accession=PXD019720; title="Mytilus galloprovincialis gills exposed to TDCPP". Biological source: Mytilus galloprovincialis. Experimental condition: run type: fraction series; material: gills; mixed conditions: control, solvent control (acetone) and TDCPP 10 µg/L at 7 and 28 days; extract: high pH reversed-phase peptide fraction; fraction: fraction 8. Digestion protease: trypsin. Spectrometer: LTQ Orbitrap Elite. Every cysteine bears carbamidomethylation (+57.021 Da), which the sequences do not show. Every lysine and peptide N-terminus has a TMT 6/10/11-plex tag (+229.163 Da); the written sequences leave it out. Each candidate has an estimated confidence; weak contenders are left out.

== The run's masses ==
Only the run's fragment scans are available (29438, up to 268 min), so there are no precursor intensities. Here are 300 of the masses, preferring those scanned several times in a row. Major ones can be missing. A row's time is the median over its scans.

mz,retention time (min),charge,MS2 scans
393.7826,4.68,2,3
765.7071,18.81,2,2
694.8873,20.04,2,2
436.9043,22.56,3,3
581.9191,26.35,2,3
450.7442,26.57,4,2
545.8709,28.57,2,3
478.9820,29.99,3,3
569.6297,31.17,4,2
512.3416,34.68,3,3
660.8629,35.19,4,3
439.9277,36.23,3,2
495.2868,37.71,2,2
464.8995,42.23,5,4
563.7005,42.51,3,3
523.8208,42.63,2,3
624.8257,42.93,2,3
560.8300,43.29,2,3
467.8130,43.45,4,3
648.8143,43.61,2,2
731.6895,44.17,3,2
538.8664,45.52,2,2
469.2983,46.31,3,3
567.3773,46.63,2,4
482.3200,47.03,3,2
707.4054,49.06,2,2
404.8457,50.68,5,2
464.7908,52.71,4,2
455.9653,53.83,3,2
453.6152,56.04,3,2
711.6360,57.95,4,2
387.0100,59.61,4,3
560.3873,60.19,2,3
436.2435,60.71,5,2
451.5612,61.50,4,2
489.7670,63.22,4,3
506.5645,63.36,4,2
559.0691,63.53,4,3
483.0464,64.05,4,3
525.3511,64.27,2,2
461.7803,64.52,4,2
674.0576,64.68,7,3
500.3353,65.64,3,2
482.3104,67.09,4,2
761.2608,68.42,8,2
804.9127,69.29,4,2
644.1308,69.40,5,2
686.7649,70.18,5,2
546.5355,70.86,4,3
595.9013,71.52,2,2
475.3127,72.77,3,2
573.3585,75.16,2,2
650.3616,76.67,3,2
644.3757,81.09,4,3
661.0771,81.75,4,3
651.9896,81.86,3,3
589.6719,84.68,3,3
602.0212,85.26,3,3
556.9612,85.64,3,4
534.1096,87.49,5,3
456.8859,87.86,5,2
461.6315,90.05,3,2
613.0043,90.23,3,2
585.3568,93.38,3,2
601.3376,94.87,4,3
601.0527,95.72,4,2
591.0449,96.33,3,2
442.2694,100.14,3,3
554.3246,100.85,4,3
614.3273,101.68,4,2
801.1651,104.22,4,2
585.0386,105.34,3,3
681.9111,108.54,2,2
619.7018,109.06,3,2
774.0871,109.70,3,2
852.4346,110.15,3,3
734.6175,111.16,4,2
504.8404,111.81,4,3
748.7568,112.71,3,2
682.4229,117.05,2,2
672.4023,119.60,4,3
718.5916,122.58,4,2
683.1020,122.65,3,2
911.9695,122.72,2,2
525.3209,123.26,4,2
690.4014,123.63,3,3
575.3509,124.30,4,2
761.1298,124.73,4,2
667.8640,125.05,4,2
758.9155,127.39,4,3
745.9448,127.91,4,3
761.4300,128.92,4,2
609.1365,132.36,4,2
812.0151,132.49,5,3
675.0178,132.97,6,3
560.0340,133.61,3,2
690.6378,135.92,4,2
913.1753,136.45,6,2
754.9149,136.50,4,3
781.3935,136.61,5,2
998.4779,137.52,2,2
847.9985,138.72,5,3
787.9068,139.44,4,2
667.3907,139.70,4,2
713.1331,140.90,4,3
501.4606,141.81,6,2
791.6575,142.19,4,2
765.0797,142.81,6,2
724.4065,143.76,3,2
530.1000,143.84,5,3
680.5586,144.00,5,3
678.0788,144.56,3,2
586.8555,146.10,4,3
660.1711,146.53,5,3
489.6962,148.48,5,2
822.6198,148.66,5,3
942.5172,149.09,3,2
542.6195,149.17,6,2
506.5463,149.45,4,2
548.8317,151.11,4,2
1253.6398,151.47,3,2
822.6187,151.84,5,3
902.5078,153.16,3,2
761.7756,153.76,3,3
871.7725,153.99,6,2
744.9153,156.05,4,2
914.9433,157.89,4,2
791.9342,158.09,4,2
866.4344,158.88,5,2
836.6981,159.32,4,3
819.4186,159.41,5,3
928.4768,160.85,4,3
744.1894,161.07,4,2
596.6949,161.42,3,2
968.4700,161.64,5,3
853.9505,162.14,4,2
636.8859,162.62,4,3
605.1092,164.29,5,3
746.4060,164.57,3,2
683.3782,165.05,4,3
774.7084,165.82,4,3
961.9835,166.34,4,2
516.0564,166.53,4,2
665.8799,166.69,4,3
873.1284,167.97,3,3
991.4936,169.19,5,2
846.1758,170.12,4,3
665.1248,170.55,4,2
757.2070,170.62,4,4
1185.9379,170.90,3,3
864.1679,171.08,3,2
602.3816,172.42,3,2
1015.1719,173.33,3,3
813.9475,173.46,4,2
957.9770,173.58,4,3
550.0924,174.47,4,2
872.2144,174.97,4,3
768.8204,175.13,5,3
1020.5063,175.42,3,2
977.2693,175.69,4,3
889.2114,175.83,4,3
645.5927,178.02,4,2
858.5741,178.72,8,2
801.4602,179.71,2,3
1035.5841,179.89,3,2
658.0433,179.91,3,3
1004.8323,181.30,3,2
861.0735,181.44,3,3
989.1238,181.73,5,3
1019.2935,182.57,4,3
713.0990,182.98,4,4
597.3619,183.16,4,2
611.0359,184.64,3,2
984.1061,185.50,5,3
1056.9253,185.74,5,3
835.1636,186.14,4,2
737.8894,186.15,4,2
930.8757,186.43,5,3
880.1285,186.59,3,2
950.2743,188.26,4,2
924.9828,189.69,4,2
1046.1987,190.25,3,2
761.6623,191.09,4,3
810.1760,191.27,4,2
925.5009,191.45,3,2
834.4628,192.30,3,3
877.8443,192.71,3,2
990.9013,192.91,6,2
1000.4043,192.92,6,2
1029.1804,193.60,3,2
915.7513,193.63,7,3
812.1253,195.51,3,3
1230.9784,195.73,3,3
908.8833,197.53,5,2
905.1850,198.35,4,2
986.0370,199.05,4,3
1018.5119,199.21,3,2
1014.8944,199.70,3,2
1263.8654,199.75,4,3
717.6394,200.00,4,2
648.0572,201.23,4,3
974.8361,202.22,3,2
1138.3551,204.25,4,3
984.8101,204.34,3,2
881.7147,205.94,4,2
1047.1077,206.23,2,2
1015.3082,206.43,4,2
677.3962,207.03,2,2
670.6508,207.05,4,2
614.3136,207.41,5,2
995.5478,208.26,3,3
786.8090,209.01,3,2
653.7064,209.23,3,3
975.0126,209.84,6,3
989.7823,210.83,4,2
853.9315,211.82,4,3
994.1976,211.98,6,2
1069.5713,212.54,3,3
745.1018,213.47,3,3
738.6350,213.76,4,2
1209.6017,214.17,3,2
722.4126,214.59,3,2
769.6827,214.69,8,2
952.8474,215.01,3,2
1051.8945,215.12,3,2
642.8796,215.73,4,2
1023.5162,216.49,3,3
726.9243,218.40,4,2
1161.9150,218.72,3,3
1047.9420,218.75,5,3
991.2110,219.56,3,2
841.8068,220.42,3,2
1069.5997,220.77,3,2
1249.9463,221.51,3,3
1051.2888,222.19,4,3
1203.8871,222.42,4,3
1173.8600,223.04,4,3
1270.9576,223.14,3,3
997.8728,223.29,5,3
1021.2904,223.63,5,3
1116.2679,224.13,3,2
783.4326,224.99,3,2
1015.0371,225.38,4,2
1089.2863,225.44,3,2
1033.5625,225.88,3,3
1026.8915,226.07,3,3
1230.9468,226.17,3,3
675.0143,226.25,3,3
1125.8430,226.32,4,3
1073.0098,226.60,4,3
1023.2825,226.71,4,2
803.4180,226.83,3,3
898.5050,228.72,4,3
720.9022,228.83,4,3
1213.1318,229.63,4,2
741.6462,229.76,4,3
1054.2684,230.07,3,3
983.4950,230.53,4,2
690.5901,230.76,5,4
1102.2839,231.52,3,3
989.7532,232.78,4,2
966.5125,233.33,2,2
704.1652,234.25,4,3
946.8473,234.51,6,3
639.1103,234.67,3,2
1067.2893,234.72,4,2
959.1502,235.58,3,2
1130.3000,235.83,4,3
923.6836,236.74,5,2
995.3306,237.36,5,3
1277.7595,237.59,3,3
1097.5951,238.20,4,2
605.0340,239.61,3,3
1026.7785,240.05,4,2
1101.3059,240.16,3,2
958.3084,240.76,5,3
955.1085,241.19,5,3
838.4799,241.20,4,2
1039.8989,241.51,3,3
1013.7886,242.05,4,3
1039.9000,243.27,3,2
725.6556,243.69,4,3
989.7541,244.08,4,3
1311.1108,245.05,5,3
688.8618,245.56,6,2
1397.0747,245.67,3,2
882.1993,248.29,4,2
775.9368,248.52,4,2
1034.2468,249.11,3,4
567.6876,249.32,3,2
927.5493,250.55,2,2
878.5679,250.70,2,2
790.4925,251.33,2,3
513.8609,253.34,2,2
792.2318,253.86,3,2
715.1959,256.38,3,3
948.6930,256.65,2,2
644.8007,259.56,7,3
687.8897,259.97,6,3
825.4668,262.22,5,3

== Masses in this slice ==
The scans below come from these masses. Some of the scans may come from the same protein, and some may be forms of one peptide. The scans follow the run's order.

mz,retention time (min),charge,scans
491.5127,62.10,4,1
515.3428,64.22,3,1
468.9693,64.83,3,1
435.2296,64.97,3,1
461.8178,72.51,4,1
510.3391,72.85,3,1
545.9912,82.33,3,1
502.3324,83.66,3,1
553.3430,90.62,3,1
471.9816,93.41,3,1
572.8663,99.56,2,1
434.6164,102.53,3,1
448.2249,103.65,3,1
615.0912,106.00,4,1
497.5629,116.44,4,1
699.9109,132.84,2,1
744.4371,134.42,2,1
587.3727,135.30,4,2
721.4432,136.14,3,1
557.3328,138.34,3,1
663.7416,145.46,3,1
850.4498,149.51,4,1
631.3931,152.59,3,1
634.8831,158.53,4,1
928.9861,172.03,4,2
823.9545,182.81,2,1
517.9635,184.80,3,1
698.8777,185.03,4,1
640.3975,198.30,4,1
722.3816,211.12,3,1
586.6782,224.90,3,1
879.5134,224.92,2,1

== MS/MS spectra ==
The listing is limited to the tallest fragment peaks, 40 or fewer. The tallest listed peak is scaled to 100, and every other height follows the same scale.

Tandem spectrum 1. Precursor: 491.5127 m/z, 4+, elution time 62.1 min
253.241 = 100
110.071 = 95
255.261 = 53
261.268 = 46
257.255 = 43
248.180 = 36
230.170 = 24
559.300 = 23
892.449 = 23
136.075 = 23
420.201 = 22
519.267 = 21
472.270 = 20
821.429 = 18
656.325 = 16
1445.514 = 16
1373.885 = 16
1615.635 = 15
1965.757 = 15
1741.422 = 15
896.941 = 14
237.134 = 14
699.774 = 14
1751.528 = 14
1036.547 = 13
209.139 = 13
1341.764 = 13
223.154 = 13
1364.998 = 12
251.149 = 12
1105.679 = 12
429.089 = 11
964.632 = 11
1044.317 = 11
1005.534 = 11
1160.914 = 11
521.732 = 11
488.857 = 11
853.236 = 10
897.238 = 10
Candidate peptides: {"GGQSVYHLHVHVMGGR": "99%"}
Source protein: Histidine triad (HIT) family protein (MGAL_10B094417, A0A8B6C7Q3)
Fragment ions: [(420.201, "y4"), (519.267, "y5"), (656.325, "y6"), (892.449, "y8"), (1005.534, "y9"), (472.270, "b3"), (559.300, "b4"), (821.429, "b6"), (110.071, "immonium H"), (136.075, "immonium Y"), (230.170, "whole tag")]

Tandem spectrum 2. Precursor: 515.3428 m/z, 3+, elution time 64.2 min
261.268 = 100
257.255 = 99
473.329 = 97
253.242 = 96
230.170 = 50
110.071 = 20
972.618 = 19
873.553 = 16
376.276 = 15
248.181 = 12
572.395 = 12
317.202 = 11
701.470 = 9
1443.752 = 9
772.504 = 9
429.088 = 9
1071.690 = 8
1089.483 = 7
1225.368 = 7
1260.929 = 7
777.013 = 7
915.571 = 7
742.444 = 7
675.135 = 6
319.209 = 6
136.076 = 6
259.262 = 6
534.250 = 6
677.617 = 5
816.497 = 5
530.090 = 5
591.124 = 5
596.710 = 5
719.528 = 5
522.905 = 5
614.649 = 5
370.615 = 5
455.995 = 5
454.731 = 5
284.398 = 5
Candidate peptides: {"KNATVVPK": "99%"}
Source protein: CS domain-containing protein (MGAL_10B017520, A0A8B6E1I5)
Fragment ions: [(376.276, "y1"), (473.329, "y2"), (572.395, "y3"), (701.470, "b2"), (772.504, "b3"), (873.553, "b4"), (972.618, "b5"), (1071.690, "b6"), (230.170, "whole tag")]

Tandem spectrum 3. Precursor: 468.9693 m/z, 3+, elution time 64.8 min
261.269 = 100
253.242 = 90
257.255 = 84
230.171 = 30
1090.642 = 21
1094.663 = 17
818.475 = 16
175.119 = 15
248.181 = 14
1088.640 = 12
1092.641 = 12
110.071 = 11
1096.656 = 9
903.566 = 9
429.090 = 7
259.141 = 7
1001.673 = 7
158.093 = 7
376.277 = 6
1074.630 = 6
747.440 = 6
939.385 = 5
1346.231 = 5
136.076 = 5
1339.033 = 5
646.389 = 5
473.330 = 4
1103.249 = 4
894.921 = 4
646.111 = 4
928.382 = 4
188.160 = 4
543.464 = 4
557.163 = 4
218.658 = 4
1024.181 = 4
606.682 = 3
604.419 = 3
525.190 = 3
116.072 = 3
Candidate peptides: {"KATGSLLTR": "90%"}
Source protein: V-type proton ATPase subunit C (MGAL_10B043663, A0A8B6F4X5)
Fragment ions: [(175.119, "y1"), (646.389, "y6"), (747.440, "y7"), (818.475, "y8"), (903.566, "b5"), (158.093, "y1-NH3"), (259.141, "y2-NH3"), (230.171, "whole tag")]

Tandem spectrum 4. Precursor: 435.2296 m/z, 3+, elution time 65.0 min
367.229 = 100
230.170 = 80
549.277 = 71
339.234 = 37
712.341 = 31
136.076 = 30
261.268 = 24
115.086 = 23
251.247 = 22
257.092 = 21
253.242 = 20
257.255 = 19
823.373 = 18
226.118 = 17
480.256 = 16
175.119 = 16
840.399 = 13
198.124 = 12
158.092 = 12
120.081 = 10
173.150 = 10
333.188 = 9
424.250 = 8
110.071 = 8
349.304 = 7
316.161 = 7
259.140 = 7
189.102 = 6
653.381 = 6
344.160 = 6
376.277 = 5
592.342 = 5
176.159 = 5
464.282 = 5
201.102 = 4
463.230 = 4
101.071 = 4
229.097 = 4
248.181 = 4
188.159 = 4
Candidate peptides: {"HPQYS[Dehydrated]FGTR": "90%"}
Source protein: Outer dense fiber protein 3 (MGAL_10B080979, A0A8B6DGA0)
Fragment ions: [(175.119, "y1"), (333.188, "y3"), (480.256, "y4"), (549.277, "y5"), (712.341, "y6"), (840.399, "y7"), (367.229, "b1"), (464.282, "b2"), (592.342, "b3"), (158.092, "y1-NH3"), (259.140, "y2-NH3"), (316.161, "y3-NH3"), (463.230, "y4-NH3"), (823.373, "y7-NH3"), (339.234, "a1"), (198.124, "PQ-CO internal"), (226.118, "PQ internal"), (101.071, "immonium Q"), (110.071, "immonium H"), (120.081, "immonium F"), (136.076, "immonium Y"), (230.170, "whole tag")]

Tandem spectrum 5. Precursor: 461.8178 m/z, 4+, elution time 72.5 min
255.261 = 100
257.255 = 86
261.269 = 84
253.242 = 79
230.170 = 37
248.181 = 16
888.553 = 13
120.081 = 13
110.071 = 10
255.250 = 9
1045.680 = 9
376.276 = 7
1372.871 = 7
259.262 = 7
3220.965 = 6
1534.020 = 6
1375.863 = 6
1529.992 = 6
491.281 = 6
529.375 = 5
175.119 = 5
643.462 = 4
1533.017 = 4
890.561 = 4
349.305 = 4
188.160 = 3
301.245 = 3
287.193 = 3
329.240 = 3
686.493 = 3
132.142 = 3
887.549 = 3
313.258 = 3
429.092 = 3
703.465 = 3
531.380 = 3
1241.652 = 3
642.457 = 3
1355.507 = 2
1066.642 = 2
Candidate peptides: {"VKLPSGAKK": "90%"}
Source protein: Large ribosomal subunit protein uL2 (MGAL_10B002447, A0A8B6C5C7)
Fragment ions: [(376.276, "y1"), (1045.680, "y6"), (329.240, "b1"), (686.493, "b2"), (301.245, "a1"), (230.170, "whole tag")]

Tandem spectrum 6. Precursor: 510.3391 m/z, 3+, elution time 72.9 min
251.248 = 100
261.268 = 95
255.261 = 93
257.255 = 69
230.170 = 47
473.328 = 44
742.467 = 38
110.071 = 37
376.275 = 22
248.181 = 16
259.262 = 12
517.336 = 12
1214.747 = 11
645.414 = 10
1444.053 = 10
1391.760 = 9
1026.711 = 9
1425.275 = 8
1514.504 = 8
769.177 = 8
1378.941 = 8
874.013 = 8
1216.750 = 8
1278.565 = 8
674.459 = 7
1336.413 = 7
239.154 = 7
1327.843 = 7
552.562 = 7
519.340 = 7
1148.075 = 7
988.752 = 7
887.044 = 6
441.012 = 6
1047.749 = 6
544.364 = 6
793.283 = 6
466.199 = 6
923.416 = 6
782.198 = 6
Candidate peptides: {"SKLPTAPK": "99%"}
Source protein: Translation initiation factor 4B (MGAL_10B052296, A0A8B6EXI2)
Fragment ions: [(376.275, "y1"), (473.328, "y2"), (544.364, "y3"), (645.414, "y4"), (742.467, "y5"), (674.459, "b2"), (230.170, "whole tag")]

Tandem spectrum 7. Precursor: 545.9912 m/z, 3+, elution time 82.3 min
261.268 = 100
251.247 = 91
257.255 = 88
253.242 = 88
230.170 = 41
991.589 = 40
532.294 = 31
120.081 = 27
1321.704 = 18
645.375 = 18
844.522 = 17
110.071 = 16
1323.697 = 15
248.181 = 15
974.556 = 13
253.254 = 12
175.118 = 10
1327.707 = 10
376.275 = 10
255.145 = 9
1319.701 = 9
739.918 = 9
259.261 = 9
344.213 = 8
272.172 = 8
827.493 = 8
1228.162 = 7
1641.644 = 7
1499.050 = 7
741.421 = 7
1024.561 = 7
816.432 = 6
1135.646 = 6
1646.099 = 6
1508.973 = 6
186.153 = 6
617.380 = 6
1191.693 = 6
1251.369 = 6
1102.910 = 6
Candidate peptides: {"NTSIFGTGKPR": "99%"}
Source protein: Eukaryotic translation initiation factor 4H (MGAL_10B006595, A0A8B6C3A0)
Fragment ions: [(175.118, "y1"), (272.172, "y2"), (844.522, "y6"), (991.589, "y7"), (1191.693, "y9"), (344.213, "b1"), (532.294, "b3"), (645.375, "b4"), (255.145, "y2-NH3"), (827.493, "y6-NH3"), (974.556, "y7-NH3"), (617.380, "a4"), (120.081, "immonium F"), (230.170, "whole tag")]

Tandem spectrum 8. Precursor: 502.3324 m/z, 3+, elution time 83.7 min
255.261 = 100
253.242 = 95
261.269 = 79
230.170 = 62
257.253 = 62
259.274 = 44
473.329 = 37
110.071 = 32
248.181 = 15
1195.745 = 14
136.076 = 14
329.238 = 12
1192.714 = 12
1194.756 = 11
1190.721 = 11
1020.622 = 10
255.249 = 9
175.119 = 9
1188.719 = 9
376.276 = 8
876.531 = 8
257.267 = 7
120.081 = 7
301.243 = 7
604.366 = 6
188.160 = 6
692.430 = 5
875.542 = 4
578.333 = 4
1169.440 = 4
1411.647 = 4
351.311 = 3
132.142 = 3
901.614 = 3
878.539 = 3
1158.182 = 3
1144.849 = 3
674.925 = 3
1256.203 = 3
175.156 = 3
Candidate peptides: {"VFGAAKPK": "90%"}
Source protein: CS domain-containing protein (MGAL_10B017520, A0A8B6E1I5)
Fragment ions: [(376.276, "y1"), (473.329, "y2"), (329.238, "b1"), (604.366, "b4"), (301.243, "a1"), (120.081, "immonium F"), (230.170, "whole tag")]

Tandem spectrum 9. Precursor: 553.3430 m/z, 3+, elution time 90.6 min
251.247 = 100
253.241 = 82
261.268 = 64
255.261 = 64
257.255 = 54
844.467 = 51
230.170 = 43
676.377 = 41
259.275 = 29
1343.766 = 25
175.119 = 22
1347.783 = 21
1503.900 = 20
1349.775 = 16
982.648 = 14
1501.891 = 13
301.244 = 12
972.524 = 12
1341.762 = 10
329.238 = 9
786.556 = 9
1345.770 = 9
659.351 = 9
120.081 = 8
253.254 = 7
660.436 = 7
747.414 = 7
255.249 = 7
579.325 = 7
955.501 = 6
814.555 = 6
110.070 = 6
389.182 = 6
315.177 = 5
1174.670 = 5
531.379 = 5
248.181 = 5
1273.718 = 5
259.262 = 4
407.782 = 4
Candidate peptides: {"VKQPAPSFGIR": "99%"}
Source protein: Outer dense fiber protein 3 (MGAL_10B080979, A0A8B6DGA0)
Fragment ions: [(175.119, "y1"), (579.325, "y5"), (676.377, "y6"), (747.414, "y7"), (844.467, "y8"), (972.524, "y9"), (329.238, "b1"), (814.555, "b3"), (407.782, "b3(2+)"), (982.648, "b5"), (659.351, "y6-NH3"), (955.501, "y9-NH3"), (301.244, "a1"), (786.556, "a3"), (389.182, "PSFG internal"), (120.081, "immonium F"), (230.170, "whole tag")]

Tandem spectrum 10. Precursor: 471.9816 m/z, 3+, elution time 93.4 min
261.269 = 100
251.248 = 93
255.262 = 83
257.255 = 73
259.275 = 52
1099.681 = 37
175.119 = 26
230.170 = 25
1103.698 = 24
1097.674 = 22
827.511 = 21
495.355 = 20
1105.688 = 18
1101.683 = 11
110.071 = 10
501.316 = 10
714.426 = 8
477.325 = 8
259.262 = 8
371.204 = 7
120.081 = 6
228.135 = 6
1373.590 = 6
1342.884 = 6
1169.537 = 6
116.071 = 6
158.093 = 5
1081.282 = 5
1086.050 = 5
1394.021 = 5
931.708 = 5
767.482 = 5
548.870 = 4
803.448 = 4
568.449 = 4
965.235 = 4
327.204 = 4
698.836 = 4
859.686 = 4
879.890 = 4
Candidate peptides: {"KLNVLNVR": "90%"}
Source protein: Translation initiation factor 4B (MGAL_10B052296, A0A8B6EXI2)
Fragment ions: [(175.119, "y1"), (501.316, "y4"), (714.426, "y6"), (827.511, "y7"), (158.093, "y1-NH3"), (371.204, "y3-NH3"), (230.170, "whole tag")]

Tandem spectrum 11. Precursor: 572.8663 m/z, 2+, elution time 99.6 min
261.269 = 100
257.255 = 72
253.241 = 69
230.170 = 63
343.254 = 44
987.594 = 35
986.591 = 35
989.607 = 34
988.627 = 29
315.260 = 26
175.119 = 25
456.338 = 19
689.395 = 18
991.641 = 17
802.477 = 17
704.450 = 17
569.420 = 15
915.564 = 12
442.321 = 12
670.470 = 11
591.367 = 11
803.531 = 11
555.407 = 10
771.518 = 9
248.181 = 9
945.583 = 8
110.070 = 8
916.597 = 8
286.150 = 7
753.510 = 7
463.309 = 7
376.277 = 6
Candidate peptides: {"LILTTAQR": "99%"}
Source protein: Transcriptional coactivator YAP1 (MGAL_10B024445, A0A8B6CGI9)
Fragment ions: [(175.119, "y1"), (689.395, "y6"), (802.477, "y7"), (343.254, "b1"), (456.338, "b2"), (569.420, "b3"), (670.470, "b4"), (771.518, "b5"), (286.150, "y2-NH3"), (753.510, "b5-H2O"), (315.260, "a1"), (230.170, "whole tag")]

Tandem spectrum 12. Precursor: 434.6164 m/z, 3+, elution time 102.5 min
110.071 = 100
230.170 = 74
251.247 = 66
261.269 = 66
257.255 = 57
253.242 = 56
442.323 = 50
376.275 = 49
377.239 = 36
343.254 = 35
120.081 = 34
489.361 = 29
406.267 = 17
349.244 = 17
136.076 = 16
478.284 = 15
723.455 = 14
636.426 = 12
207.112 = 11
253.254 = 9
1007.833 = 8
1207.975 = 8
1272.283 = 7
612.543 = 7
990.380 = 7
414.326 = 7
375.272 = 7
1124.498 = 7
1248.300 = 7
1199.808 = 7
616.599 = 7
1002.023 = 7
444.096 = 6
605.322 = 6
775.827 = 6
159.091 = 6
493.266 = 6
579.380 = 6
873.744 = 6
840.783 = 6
Candidate peptides: {"IVHSFLK": "90%"}
Source protein: Arf-GAP with GTPase, ANK repeat and PH domain-containing protein 1/3 (MGAL_10B015764, A0A8B6EYH6)
Fragment ions: [(376.275, "y1"), (489.361, "y2"), (636.426, "y3"), (723.455, "y4"), (343.254, "b1"), (442.323, "b2"), (579.380, "b3"), (414.326, "a2"), (110.071, "immonium H"), (120.081, "immonium F"), (230.170, "whole tag")]

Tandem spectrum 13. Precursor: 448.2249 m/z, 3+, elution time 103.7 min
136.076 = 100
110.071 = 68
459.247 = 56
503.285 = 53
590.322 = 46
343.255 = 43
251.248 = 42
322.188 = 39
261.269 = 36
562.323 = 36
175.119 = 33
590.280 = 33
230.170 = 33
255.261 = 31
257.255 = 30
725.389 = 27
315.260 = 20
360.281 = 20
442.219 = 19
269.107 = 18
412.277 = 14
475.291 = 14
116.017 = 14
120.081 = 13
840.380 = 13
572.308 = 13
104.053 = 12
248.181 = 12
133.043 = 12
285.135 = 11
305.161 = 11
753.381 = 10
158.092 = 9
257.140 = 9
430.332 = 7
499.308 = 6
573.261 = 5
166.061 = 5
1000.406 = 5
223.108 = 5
Candidate peptides: {"LCSYMHFR": "99%"}
Source protein: Radial spoke head protein 9 homolog (MGAL_10B012726, A0A8B6GLW0)
Fragment ions: [(175.119, "y1"), (322.188, "y2"), (459.247, "y3"), (840.380, "y6"), (1000.406, "y7"), (343.255, "b1"), (503.285, "b2"), (590.322, "b3"), (753.381, "b4"), (158.092, "y1-NH3"), (305.161, "y2-NH3"), (573.261, "y4-NH3"), (572.308, "b3-H2O"), (315.260, "a1"), (475.291, "a2"), (562.323, "a3"), (725.389, "a4"), (442.219, "precursor-H2O(3+)"), (257.140, "HF-CO internal"), (269.107, "MH internal"), (285.135, "HF internal"), (104.053, "immonium M"), (110.071, "immonium H"), (120.081, "immonium F"), (133.043, "immonium C(cam)"), (136.076, "immonium Y"), (230.170, "whole tag")]

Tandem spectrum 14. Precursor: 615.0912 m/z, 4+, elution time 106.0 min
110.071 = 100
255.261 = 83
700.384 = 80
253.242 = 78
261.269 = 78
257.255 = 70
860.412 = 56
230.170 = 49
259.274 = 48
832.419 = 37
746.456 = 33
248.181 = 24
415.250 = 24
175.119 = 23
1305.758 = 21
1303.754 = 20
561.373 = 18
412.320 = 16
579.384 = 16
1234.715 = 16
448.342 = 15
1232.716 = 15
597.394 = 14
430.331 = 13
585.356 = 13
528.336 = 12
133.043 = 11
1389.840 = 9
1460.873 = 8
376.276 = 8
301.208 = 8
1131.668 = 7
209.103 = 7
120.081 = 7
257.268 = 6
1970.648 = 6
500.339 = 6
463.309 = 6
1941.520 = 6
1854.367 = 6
Candidate peptides: {"ANIGDCHATGQKPLTFLR": "99%"}
Source protein: alanine transaminase (MGAL_10B083291, A0A8B6CBI6)
Fragment ions: [(175.119, "y1"), (746.456, "y6"), (1389.840, "y10"), (1460.873, "y11"), (301.208, "b1"), (415.250, "b2"), (528.336, "b3"), (585.356, "b4"), (700.384, "b5"), (860.412, "b6"), (500.339, "a3"), (832.419, "a6"), (110.071, "immonium H"), (120.081, "immonium F"), (133.043, "immonium C(cam)"), (230.170, "whole tag")]

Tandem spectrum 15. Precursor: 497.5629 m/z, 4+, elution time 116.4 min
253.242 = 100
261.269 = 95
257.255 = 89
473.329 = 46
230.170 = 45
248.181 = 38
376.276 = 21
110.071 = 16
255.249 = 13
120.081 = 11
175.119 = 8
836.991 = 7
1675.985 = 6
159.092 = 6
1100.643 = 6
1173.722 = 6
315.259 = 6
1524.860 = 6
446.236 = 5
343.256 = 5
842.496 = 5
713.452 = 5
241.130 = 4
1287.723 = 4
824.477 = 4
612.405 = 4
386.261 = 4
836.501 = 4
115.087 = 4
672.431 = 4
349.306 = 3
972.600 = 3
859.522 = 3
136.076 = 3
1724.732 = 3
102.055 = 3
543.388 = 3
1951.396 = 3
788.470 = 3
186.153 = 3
Candidate peptides: {"IKEWLETRPK": "95%"}
Source protein: Prostaglandin-H2 D-isomerase / glutathione transferase (MGAL_10B028789, A0A8B6DM93)
Fragment ions: [(376.276, "y1"), (473.329, "y2"), (859.522, "y5"), (972.600, "y6"), (1287.723, "y8"), (343.256, "b1"), (612.405, "y3-NH3"), (713.452, "y4-NH3"), (842.496, "y5-NH3"), (315.259, "a1"), (102.055, "immonium E"), (159.092, "immonium W"), (230.170, "whole tag")]

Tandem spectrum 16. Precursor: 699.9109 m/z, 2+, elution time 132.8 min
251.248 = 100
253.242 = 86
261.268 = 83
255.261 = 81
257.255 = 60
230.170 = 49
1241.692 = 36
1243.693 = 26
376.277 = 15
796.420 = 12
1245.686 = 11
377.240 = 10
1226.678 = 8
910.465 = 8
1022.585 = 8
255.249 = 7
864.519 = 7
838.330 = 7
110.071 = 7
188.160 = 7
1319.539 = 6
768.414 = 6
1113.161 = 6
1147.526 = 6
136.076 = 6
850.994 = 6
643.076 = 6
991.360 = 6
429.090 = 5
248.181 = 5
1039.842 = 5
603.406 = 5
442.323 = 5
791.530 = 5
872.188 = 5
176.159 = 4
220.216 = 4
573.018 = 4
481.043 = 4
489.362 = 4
Candidate peptides: {"FTGGGFNLK": "90%"}
Source protein: Cilia- and flagella-associated protein 58 central coiled coil domain-containing protein (MGAL_10B051439, A0A8B6DNA9)
Fragment ions: [(376.277, "y1"), (489.362, "y2"), (603.406, "y3"), (864.519, "y6"), (1022.585, "y8"), (377.240, "b1"), (796.420, "b6"), (910.465, "b7"), (230.170, "whole tag")]

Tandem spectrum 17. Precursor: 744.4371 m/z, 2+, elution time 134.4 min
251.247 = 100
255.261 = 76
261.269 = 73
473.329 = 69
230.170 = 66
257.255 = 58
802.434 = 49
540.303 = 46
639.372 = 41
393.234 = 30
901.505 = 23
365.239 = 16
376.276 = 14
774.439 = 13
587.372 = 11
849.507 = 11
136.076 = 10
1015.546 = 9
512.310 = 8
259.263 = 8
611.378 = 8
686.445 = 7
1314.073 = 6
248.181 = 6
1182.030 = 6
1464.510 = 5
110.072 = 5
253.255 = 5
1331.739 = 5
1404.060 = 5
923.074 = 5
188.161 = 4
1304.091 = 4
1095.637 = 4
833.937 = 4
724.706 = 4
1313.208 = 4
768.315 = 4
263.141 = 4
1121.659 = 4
Candidate peptides: {"YFVYVNPK": "99%"}
Source protein: Kinesin-like protein 6 (MGAL_10B076304, A0A8B6FW02)
Fragment ions: [(376.276, "y1"), (473.329, "y2"), (587.372, "y3"), (686.445, "y4"), (849.507, "y5"), (1095.637, "y7"), (393.234, "b1"), (540.303, "b2"), (639.372, "b3"), (802.434, "b4"), (901.505, "b5"), (1015.546, "b6"), (365.239, "a1"), (512.310, "a2"), (611.378, "a3"), (774.439, "a4"), (263.141, "VY internal"), (136.076, "immonium Y"), (230.170, "whole tag")]

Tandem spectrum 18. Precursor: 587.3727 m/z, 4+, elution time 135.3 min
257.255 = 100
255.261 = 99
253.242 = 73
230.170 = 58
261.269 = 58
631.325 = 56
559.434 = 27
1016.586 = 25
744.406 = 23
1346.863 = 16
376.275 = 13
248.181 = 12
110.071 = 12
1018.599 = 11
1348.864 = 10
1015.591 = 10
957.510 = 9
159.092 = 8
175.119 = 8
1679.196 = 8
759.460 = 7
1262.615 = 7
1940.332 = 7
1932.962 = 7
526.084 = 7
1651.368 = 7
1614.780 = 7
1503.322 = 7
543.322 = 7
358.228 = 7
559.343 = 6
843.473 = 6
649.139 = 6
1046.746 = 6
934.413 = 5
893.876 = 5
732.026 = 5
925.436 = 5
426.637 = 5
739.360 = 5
Candidate peptides: {"QSADIVNWLKKK": "95%"}
Source protein: Protein disulfide-isomerase (MGAL_10B011470, A0A8B6EJ02)
Fragment ions: [(376.275, "y1"), (358.228, "b1"), (631.325, "b4"), (744.406, "b5"), (843.473, "b6"), (957.510, "b7"), (159.092, "immonium W"), (230.170, "whole tag")]

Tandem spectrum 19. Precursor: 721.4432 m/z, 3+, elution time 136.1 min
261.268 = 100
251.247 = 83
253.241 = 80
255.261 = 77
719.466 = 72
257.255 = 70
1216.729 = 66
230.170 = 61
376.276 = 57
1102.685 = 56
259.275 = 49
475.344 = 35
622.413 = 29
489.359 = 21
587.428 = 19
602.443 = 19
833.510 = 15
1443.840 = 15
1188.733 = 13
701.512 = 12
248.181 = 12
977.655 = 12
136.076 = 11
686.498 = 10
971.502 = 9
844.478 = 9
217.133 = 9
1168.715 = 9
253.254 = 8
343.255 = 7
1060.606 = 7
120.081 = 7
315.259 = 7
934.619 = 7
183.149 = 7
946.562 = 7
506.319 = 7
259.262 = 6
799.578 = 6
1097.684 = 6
Candidate peptides: {"KVLSTDNINPFVK": "99%"}
Source protein: alanine transaminase (MGAL_10B083291, A0A8B6CBI6)
Fragment ions: [(376.276, "y1"), (475.344, "y2"), (622.413, "y3"), (719.466, "y4"), (833.510, "y5"), (587.428, "b1"), (686.498, "b2"), (799.578, "b3"), (1102.685, "b6"), (1216.729, "b7"), (1188.733, "a7"), (120.081, "immonium F"), (230.170, "whole tag")]

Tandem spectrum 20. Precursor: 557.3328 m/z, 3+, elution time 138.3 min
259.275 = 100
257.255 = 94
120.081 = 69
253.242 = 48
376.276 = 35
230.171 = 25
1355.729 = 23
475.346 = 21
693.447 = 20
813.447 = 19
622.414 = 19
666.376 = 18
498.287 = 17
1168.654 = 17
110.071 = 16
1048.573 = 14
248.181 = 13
Candidate peptides: {"ERPAFFAFVK": "90%"}
Source protein: Putative C1q domain containing protein MgC1q19 (MgC1q19, F0V456)
Fragment ions: [(376.276, "y1"), (475.346, "y2"), (622.414, "y3"), (693.447, "y4"), (1048.573, "b7"), (498.287, "b2-NH3"), (666.376, "b4-NH3"), (813.447, "b5-NH3"), (120.081, "immonium F"), (230.171, "whole tag")]

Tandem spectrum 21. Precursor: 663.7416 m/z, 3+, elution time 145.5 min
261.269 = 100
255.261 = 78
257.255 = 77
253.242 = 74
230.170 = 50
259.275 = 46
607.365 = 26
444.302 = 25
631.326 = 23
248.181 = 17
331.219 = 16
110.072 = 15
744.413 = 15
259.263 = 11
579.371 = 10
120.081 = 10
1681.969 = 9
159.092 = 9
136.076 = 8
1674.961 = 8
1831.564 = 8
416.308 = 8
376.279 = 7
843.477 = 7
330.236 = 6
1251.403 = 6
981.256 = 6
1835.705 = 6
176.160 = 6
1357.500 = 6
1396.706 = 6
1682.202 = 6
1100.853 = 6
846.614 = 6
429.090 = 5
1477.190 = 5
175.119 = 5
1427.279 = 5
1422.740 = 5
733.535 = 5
Compared with scan 18, this peptide measures about 357.26 Da lighter. Recurring here: that scan's b4, b5, b6 and y1.
Candidate peptides: {"QSADIVNWLKK": "90%"}
Source protein: Protein disulfide-isomerase (MGAL_10B011470, A0A8B6EJ02)
Fragment ions: [(376.279, "y1"), (733.535, "y2"), (846.614, "y3"), (631.326, "b4"), (744.413, "b5"), (843.477, "b6"), (330.236, "a1"), (159.092, "immonium W"), (230.170, "whole tag")]

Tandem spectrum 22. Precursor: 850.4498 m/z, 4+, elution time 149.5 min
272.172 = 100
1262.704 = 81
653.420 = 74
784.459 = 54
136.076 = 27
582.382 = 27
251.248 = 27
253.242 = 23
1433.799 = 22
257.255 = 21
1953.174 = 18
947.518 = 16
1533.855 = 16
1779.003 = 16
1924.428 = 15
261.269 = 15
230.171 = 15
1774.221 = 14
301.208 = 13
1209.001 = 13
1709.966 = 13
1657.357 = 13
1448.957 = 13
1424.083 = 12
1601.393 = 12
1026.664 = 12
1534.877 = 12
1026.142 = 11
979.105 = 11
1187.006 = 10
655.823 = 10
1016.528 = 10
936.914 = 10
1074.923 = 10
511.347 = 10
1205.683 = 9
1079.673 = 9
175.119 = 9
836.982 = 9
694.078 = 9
Candidate peptides: {"APIAAMYSSPGPCYGLPGLVGQKTHDPR": "90%"}
Source protein: Outer dense fiber protein 3 (MGAL_10B080979, A0A8B6DGA0)
Fragment ions: [(175.119, "y1"), (272.172, "y2"), (301.208, "b1"), (511.347, "b3"), (582.382, "b4"), (653.420, "b5"), (784.459, "b6"), (947.518, "b7"), (136.076, "immonium Y"), (230.171, "whole tag")]

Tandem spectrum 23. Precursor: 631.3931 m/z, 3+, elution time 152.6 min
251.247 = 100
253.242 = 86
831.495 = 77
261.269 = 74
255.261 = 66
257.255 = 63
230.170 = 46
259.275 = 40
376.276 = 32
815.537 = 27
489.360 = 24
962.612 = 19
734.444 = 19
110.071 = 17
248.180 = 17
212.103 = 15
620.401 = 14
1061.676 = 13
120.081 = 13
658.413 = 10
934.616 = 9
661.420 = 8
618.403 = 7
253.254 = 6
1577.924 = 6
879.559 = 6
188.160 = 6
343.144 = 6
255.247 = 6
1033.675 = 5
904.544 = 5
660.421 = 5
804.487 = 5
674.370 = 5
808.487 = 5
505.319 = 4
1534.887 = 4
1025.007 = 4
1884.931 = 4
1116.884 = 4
Candidate peptides: {"LKDFVPNMLK": "99%"}
Source protein: Uncharacterized protein (MGAL_10B003754, A0A8B6D6S3)
Fragment ions: [(376.276, "y1"), (489.360, "y2"), (620.401, "y3"), (734.444, "y4"), (831.495, "y5"), (815.537, "b3"), (962.612, "b4"), (1061.676, "b5"), (934.616, "a4"), (1033.675, "a5"), (343.144, "PNM internal"), (120.081, "immonium F"), (230.170, "whole tag")]

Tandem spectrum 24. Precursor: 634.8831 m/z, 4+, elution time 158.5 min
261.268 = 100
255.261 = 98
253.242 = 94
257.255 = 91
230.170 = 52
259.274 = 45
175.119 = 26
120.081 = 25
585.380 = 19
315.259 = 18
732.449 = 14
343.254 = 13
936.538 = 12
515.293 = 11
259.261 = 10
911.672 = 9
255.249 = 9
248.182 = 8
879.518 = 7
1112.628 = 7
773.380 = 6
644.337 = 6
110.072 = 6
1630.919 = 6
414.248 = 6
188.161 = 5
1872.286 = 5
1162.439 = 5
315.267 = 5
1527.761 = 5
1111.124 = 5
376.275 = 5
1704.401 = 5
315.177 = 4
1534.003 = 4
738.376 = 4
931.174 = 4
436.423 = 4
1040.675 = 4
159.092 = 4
Candidate peptides: {"ILEFFGLKKEETPAAR": "99%"}
Source protein: Protein disulfide-isomerase (MGAL_10B011470, A0A8B6EJ02)
Fragment ions: [(175.119, "y1"), (414.248, "y4"), (515.293, "y5"), (644.337, "y6"), (773.380, "y7"), (343.254, "b1"), (585.380, "b3"), (732.449, "b4"), (879.518, "b5"), (936.538, "b6"), (1112.628, "y8-H2O"), (315.259, "a1"), (120.081, "immonium F"), (230.170, "whole tag")]

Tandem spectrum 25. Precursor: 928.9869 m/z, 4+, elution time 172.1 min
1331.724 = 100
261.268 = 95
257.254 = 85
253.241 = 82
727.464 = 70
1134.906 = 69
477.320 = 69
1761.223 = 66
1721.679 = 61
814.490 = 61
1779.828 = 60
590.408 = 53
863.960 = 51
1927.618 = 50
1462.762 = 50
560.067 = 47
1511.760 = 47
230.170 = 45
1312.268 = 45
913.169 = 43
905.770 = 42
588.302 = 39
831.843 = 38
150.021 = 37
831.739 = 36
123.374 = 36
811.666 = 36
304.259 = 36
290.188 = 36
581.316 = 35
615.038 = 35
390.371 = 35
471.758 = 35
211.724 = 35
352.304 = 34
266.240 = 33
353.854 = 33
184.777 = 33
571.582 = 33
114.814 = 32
Candidate peptides: {"VGMGYKPNFPNSGDVTQMPCFISHLTK": "60%"}
Source protein: Caspase 3/7-2 (F2XEX0), if the peptide is right
Fragment ions: [(477.320, "y2"), (590.408, "y3"), (727.464, "y4"), (814.490, "y5"), (1331.724, "y9"), (1462.762, "y10"), (230.170, "whole tag")]

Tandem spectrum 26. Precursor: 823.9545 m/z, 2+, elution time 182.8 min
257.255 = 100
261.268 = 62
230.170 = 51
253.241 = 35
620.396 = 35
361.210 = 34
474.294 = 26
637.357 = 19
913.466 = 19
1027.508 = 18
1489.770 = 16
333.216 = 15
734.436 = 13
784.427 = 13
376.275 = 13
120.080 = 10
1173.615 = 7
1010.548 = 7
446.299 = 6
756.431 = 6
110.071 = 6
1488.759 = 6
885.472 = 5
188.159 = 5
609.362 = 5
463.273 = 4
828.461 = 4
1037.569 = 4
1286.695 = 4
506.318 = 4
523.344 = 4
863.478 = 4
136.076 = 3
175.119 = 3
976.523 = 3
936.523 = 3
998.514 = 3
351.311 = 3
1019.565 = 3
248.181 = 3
Candidate peptides: {"MIYFENPFK": "99%"}
Source protein: Galectin (MGAL_10B009328, A0A8B6G7F6)
Fragment ions: [(376.275, "y1"), (523.344, "y2"), (620.396, "y3"), (734.436, "y4"), (863.478, "y5"), (1010.548, "y6"), (1173.615, "y7"), (1286.695, "y8"), (361.210, "b1"), (474.294, "b2"), (637.357, "b3"), (784.427, "b4"), (913.466, "b5"), (1027.508, "b6"), (506.318, "y2-NH3"), (333.216, "a1"), (446.299, "a2"), (609.362, "a3"), (756.431, "a4"), (885.472, "a5"), (120.080, "immonium F"), (136.076, "immonium Y"), (230.170, "whole tag")]

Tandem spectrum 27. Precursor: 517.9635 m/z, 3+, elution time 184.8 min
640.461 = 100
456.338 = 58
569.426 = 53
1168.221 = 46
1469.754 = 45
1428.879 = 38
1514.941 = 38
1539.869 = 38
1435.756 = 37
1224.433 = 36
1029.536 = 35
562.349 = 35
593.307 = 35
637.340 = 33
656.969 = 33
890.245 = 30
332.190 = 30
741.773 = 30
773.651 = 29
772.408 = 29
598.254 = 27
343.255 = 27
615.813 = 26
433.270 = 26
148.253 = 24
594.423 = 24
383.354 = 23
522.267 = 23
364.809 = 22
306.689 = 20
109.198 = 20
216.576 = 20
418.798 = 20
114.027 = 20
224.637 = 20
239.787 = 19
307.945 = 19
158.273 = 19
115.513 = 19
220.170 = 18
Candidate peptides: {"LLLAMSTAAEFR": "99%"}
Source protein: Uncharacterized protein (MGAL_10B058180, A0A8B6GBU1)
Fragment ions: [(522.267, "y4"), (593.307, "y5"), (343.255, "b1"), (456.338, "b2"), (569.426, "b3"), (640.461, "b4")]

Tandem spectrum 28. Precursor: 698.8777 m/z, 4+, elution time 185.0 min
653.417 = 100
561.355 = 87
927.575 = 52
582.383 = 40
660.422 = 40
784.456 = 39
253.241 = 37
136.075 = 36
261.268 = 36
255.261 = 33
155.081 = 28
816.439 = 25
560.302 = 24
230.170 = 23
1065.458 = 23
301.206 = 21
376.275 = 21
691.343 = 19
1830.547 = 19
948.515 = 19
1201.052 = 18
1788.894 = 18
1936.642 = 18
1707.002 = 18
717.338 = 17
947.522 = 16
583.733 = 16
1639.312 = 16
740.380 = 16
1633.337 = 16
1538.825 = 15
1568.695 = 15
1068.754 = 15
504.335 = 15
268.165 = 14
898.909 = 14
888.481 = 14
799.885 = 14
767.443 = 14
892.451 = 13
Against scan 22, the neutral mass is about 606.29 Da lighter. Recurring here: scan 22's b1, b4, b5, b6 and b7.
Candidate peptides: {"APIAAMYSSPGPCYGLPGLVGQK": "90%"}
Source protein: Outer dense fiber protein 3 (MGAL_10B080979, A0A8B6DGA0)
Fragment ions: [(376.275, "y1"), (504.335, "y2"), (561.355, "y3"), (660.422, "y4"), (927.575, "y7"), (301.206, "b1"), (582.383, "b4"), (653.417, "b5"), (784.456, "b6"), (947.522, "b7"), (155.081, "PG internal"), (268.165, "GLP internal"), (136.075, "immonium Y"), (230.170, "whole tag")]

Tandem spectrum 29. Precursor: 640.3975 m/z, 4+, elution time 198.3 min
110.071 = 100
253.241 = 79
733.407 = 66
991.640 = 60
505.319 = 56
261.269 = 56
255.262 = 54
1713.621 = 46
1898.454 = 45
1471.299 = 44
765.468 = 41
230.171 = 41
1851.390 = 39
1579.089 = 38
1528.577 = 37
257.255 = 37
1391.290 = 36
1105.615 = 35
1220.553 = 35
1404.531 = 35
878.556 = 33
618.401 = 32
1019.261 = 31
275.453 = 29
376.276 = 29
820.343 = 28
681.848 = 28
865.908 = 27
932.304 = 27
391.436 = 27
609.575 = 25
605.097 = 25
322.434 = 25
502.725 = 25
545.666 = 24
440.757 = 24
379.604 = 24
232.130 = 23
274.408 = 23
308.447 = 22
Candidate peptides: {"IFGGEIKNHILLFLEK": "90%"}
Source protein: Protein disulfide-isomerase (MGAL_10B011470, A0A8B6EJ02)
Fragment ions: [(376.276, "y1"), (505.319, "y2"), (618.401, "y3"), (765.468, "y4"), (878.556, "y5"), (991.640, "y6"), (733.407, "b5"), (110.071, "immonium H"), (230.171, "whole tag")]

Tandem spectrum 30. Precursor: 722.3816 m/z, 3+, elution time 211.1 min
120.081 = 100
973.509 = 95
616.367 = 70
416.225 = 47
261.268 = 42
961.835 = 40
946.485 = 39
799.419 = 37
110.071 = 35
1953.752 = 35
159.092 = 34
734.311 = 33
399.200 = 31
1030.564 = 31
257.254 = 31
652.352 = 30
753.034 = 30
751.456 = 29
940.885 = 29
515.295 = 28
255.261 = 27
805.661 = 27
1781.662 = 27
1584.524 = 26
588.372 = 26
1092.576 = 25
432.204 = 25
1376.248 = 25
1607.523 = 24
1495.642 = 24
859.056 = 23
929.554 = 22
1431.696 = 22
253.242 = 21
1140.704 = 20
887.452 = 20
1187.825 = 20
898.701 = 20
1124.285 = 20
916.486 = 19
Candidate peptides: {"SLWWNGFVFFHVPGSR": "99%"}
Source protein: Radial spoke head protein 9 homolog (MGAL_10B012726, A0A8B6GLW0)
Fragment ions: [(416.225, "y4"), (515.295, "y5"), (652.352, "y6"), (799.419, "y7"), (946.485, "y8"), (616.367, "b3"), (916.486, "b5"), (973.509, "b6"), (399.200, "y4-NH3"), (588.372, "a3"), (432.204, "FFH internal"), (110.071, "immonium H"), (120.081, "immonium F"), (159.092, "immonium W")]

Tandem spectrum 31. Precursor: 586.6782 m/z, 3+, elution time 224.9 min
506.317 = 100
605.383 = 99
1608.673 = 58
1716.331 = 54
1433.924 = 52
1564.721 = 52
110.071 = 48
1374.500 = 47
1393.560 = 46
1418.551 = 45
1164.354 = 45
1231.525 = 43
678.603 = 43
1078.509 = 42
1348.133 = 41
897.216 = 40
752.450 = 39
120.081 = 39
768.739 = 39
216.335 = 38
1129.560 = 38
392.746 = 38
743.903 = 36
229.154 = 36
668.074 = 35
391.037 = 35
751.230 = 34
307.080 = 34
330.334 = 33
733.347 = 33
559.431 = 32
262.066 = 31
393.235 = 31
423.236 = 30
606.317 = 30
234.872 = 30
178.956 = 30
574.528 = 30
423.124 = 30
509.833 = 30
Candidate peptides: {"YIVFPPFVSIHPL": "90%"}
Source protein: Galectin (MGAL_10B009328, A0A8B6G7F6)
Fragment ions: [(229.154, "y2"), (393.235, "b1"), (506.317, "b2"), (605.383, "b3"), (752.450, "b4"), (110.071, "immonium H"), (120.081, "immonium F")]

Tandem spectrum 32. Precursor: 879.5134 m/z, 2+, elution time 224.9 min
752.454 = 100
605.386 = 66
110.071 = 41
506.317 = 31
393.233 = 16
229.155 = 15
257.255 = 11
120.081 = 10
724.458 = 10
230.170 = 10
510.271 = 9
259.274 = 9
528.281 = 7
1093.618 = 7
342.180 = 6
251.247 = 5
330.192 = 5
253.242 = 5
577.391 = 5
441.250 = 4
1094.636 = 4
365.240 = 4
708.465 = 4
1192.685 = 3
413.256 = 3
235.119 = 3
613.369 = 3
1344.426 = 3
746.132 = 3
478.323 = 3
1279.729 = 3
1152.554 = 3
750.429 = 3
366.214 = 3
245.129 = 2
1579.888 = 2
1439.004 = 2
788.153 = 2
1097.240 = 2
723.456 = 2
Same neutral mass as scan 31, in a different charge state and at about the same time. The peaks in common include that scan's b1, b2, b3, b4 and y2.
Candidate peptides: {"YIVFPPFVSIHPL": "99%"}
Source protein: Galectin (MGAL_10B009328, A0A8B6G7F6)
Fragment ions: [(229.155, "y2"), (366.214, "y3"), (393.233, "b1"), (506.317, "b2"), (605.386, "b3"), (752.454, "b4"), (1093.618, "b7"), (1192.685, "b8"), (1279.729, "b9"), (365.240, "a1"), (478.323, "a2"), (577.391, "a3"), (724.458, "a4"), (235.119, "HP internal"), (245.129, "FP internal"), (342.180, "FPP internal"), (441.250, "VFPP internal"), (528.281, "PPFVS internal"), (110.071, "immonium H"), (120.081, "immonium F"), (230.170, "whole tag")]

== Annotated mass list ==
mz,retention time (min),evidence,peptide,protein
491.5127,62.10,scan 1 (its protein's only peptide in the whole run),GGQSVYHLHVHVMGGR,Histidine triad (HIT) family protein (A0A8B6C7Q3) (rests on one peptide)
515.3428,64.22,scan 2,KNATVVPK,CS domain-containing protein (A0A8B6E1I5)
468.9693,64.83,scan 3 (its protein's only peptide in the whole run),KATGSLLTR,V-type proton ATPase subunit C (A0A8B6F4X5) (rests on one peptide)
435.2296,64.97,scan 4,HPQYS[Dehydrated]FGTR,Outer dense fiber protein 3 (A0A8B6DGA0)
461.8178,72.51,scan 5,VKLPSGAKK,Large ribosomal subunit protein uL2 (A0A8B6C5C7)
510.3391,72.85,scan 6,SKLPTAPK,Translation initiation factor 4B (A0A8B6EXI2)
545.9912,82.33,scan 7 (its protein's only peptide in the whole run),NTSIFGTGKPR,Eukaryotic translation initiation factor 4H (A0A8B6C3A0) (rests on one peptide)
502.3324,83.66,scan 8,VFGAAKPK,CS domain-containing protein (A0A8B6E1I5)
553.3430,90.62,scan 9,VKQPAPSFGIR,Outer dense fiber protein 3 (A0A8B6DGA0)
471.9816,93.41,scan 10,KLNVLNVR,Translation initiation factor 4B (A0A8B6EXI2)
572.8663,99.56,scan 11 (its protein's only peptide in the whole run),LILTTAQR,Transcriptional coactivator YAP1 (A0A8B6CGI9) (rests on one peptide)
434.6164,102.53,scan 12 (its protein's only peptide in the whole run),IVHSFLK,"Arf-GAP with GTPase, ANK repeat and PH domain-containing protein 1/3 (A0A8B6EYH6) (rests on one peptide)"
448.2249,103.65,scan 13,LCSYMHFR,Radial spoke head protein 9 homolog (A0A8B6GLW0)
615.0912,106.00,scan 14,ANIGDCHATGQKPLTFLR,alanine transaminase (A0A8B6CBI6)
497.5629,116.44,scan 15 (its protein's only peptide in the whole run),IKEWLETRPK,Prostaglandin-H2 D-isomerase / glutathione transferase (A0A8B6DM93) (rests on one peptide)
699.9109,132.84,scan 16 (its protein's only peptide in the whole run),FTGGGFNLK,Cilia- and flagella-associated protein 58 central coiled coil domain-containing protein (A0A8B6DNA9) (rests on one peptide)
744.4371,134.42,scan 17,YFVYVNPK,Kinesin-like protein 6 (A0A8B6FW02)
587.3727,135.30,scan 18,QSADIVNWLKKK,Protein disulfide-isomerase (A0A8B6EJ02)
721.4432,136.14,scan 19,KVLSTDNINPFVK,alanine transaminase (A0A8B6CBI6)
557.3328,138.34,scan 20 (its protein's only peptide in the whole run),ERPAFFAFVK,MgC1q19 (rests on one peptide)
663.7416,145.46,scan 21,QSADIVNWLKK,Protein disulfide-isomerase (A0A8B6EJ02)
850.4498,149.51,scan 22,APIAAMYSSPGPCYGLPGLVGQKTHDPR,Outer dense fiber protein 3 (A0A8B6DGA0)
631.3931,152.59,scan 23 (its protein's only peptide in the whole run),LKDFVPNMLK,Uncharacterized protein (A0A8B6D6S3) (rests on one peptide)
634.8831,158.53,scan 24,ILEFFGLKKEETPAAR,Protein disulfide-isomerase (A0A8B6EJ02)
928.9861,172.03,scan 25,VGMGYKPNFPNSGDVTQMPCFISHLTK (uncertain),"Caspase 3/7-2 (F2XEX0), if the peptide is right"
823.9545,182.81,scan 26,MIYFENPFK,Galectin (A0A8B6G7F6)
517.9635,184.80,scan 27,LLLAMSTAAEFR,Uncharacterized protein (A0A8B6GBU1)
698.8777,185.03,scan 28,APIAAMYSSPGPCYGLPGLVGQK,Outer dense fiber protein 3 (A0A8B6DGA0)
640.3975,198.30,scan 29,IFGGEIKNHILLFLEK,Protein disulfide-isomerase (A0A8B6EJ02)
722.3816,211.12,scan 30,SLWWNGFVFFHVPGSR,Radial spoke head protein 9 homolog (A0A8B6GLW0)
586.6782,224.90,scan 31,YIVFPPFVSIHPL,Galectin (A0A8B6G7F6)
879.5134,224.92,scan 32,YIVFPPFVSIHPL,Galectin (A0A8B6G7F6)

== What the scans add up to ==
- Scans 2 and 8: 2 peptides of CS domain-containing protein (MGAL_10B017520, A0A8B6E1I5). These scans cover residues 37-52 of its 124 residues.
- Scans 4, 9, 22 and 28: 4 peptides of Outer dense fiber protein 3 (MGAL_10B080979, A0A8B6DGA0). These scans cover residues 10-37, 115-123 and 228-238 of its 252 residues.
- Scans 6 and 10: 2 peptides of Translation initiation factor 4B (MGAL_10B052296, A0A8B6EXI2). These scans cover residues 129-136 and 176-183 of its 451 residues.
- Scans 13 and 30: 2 peptides of Radial spoke head protein 9 homolog (MGAL_10B012726, A0A8B6GLW0). These scans cover residues 226-233 and 283-298 of its 318 residues.
- Scans 14 and 19: 2 peptides of alanine transaminase (MGAL_10B083291, A0A8B6CBI6). These scans cover residues 32-44 and 79-96 of its 509 residues.
- Scans 18, 21, 24 and 29: 4 peptides of Protein disulfide-isomerase (MGAL_10B011470, A0A8B6EJ02). These scans cover residues 117-128, 244-259 and 297-312 of its 497 residues.
- Scans 26, 31 and 32: 2 peptides of Galectin (MGAL_10B009328, A0A8B6G7F6). These scans cover residues 109-117 and 152-164 of its 164 residues.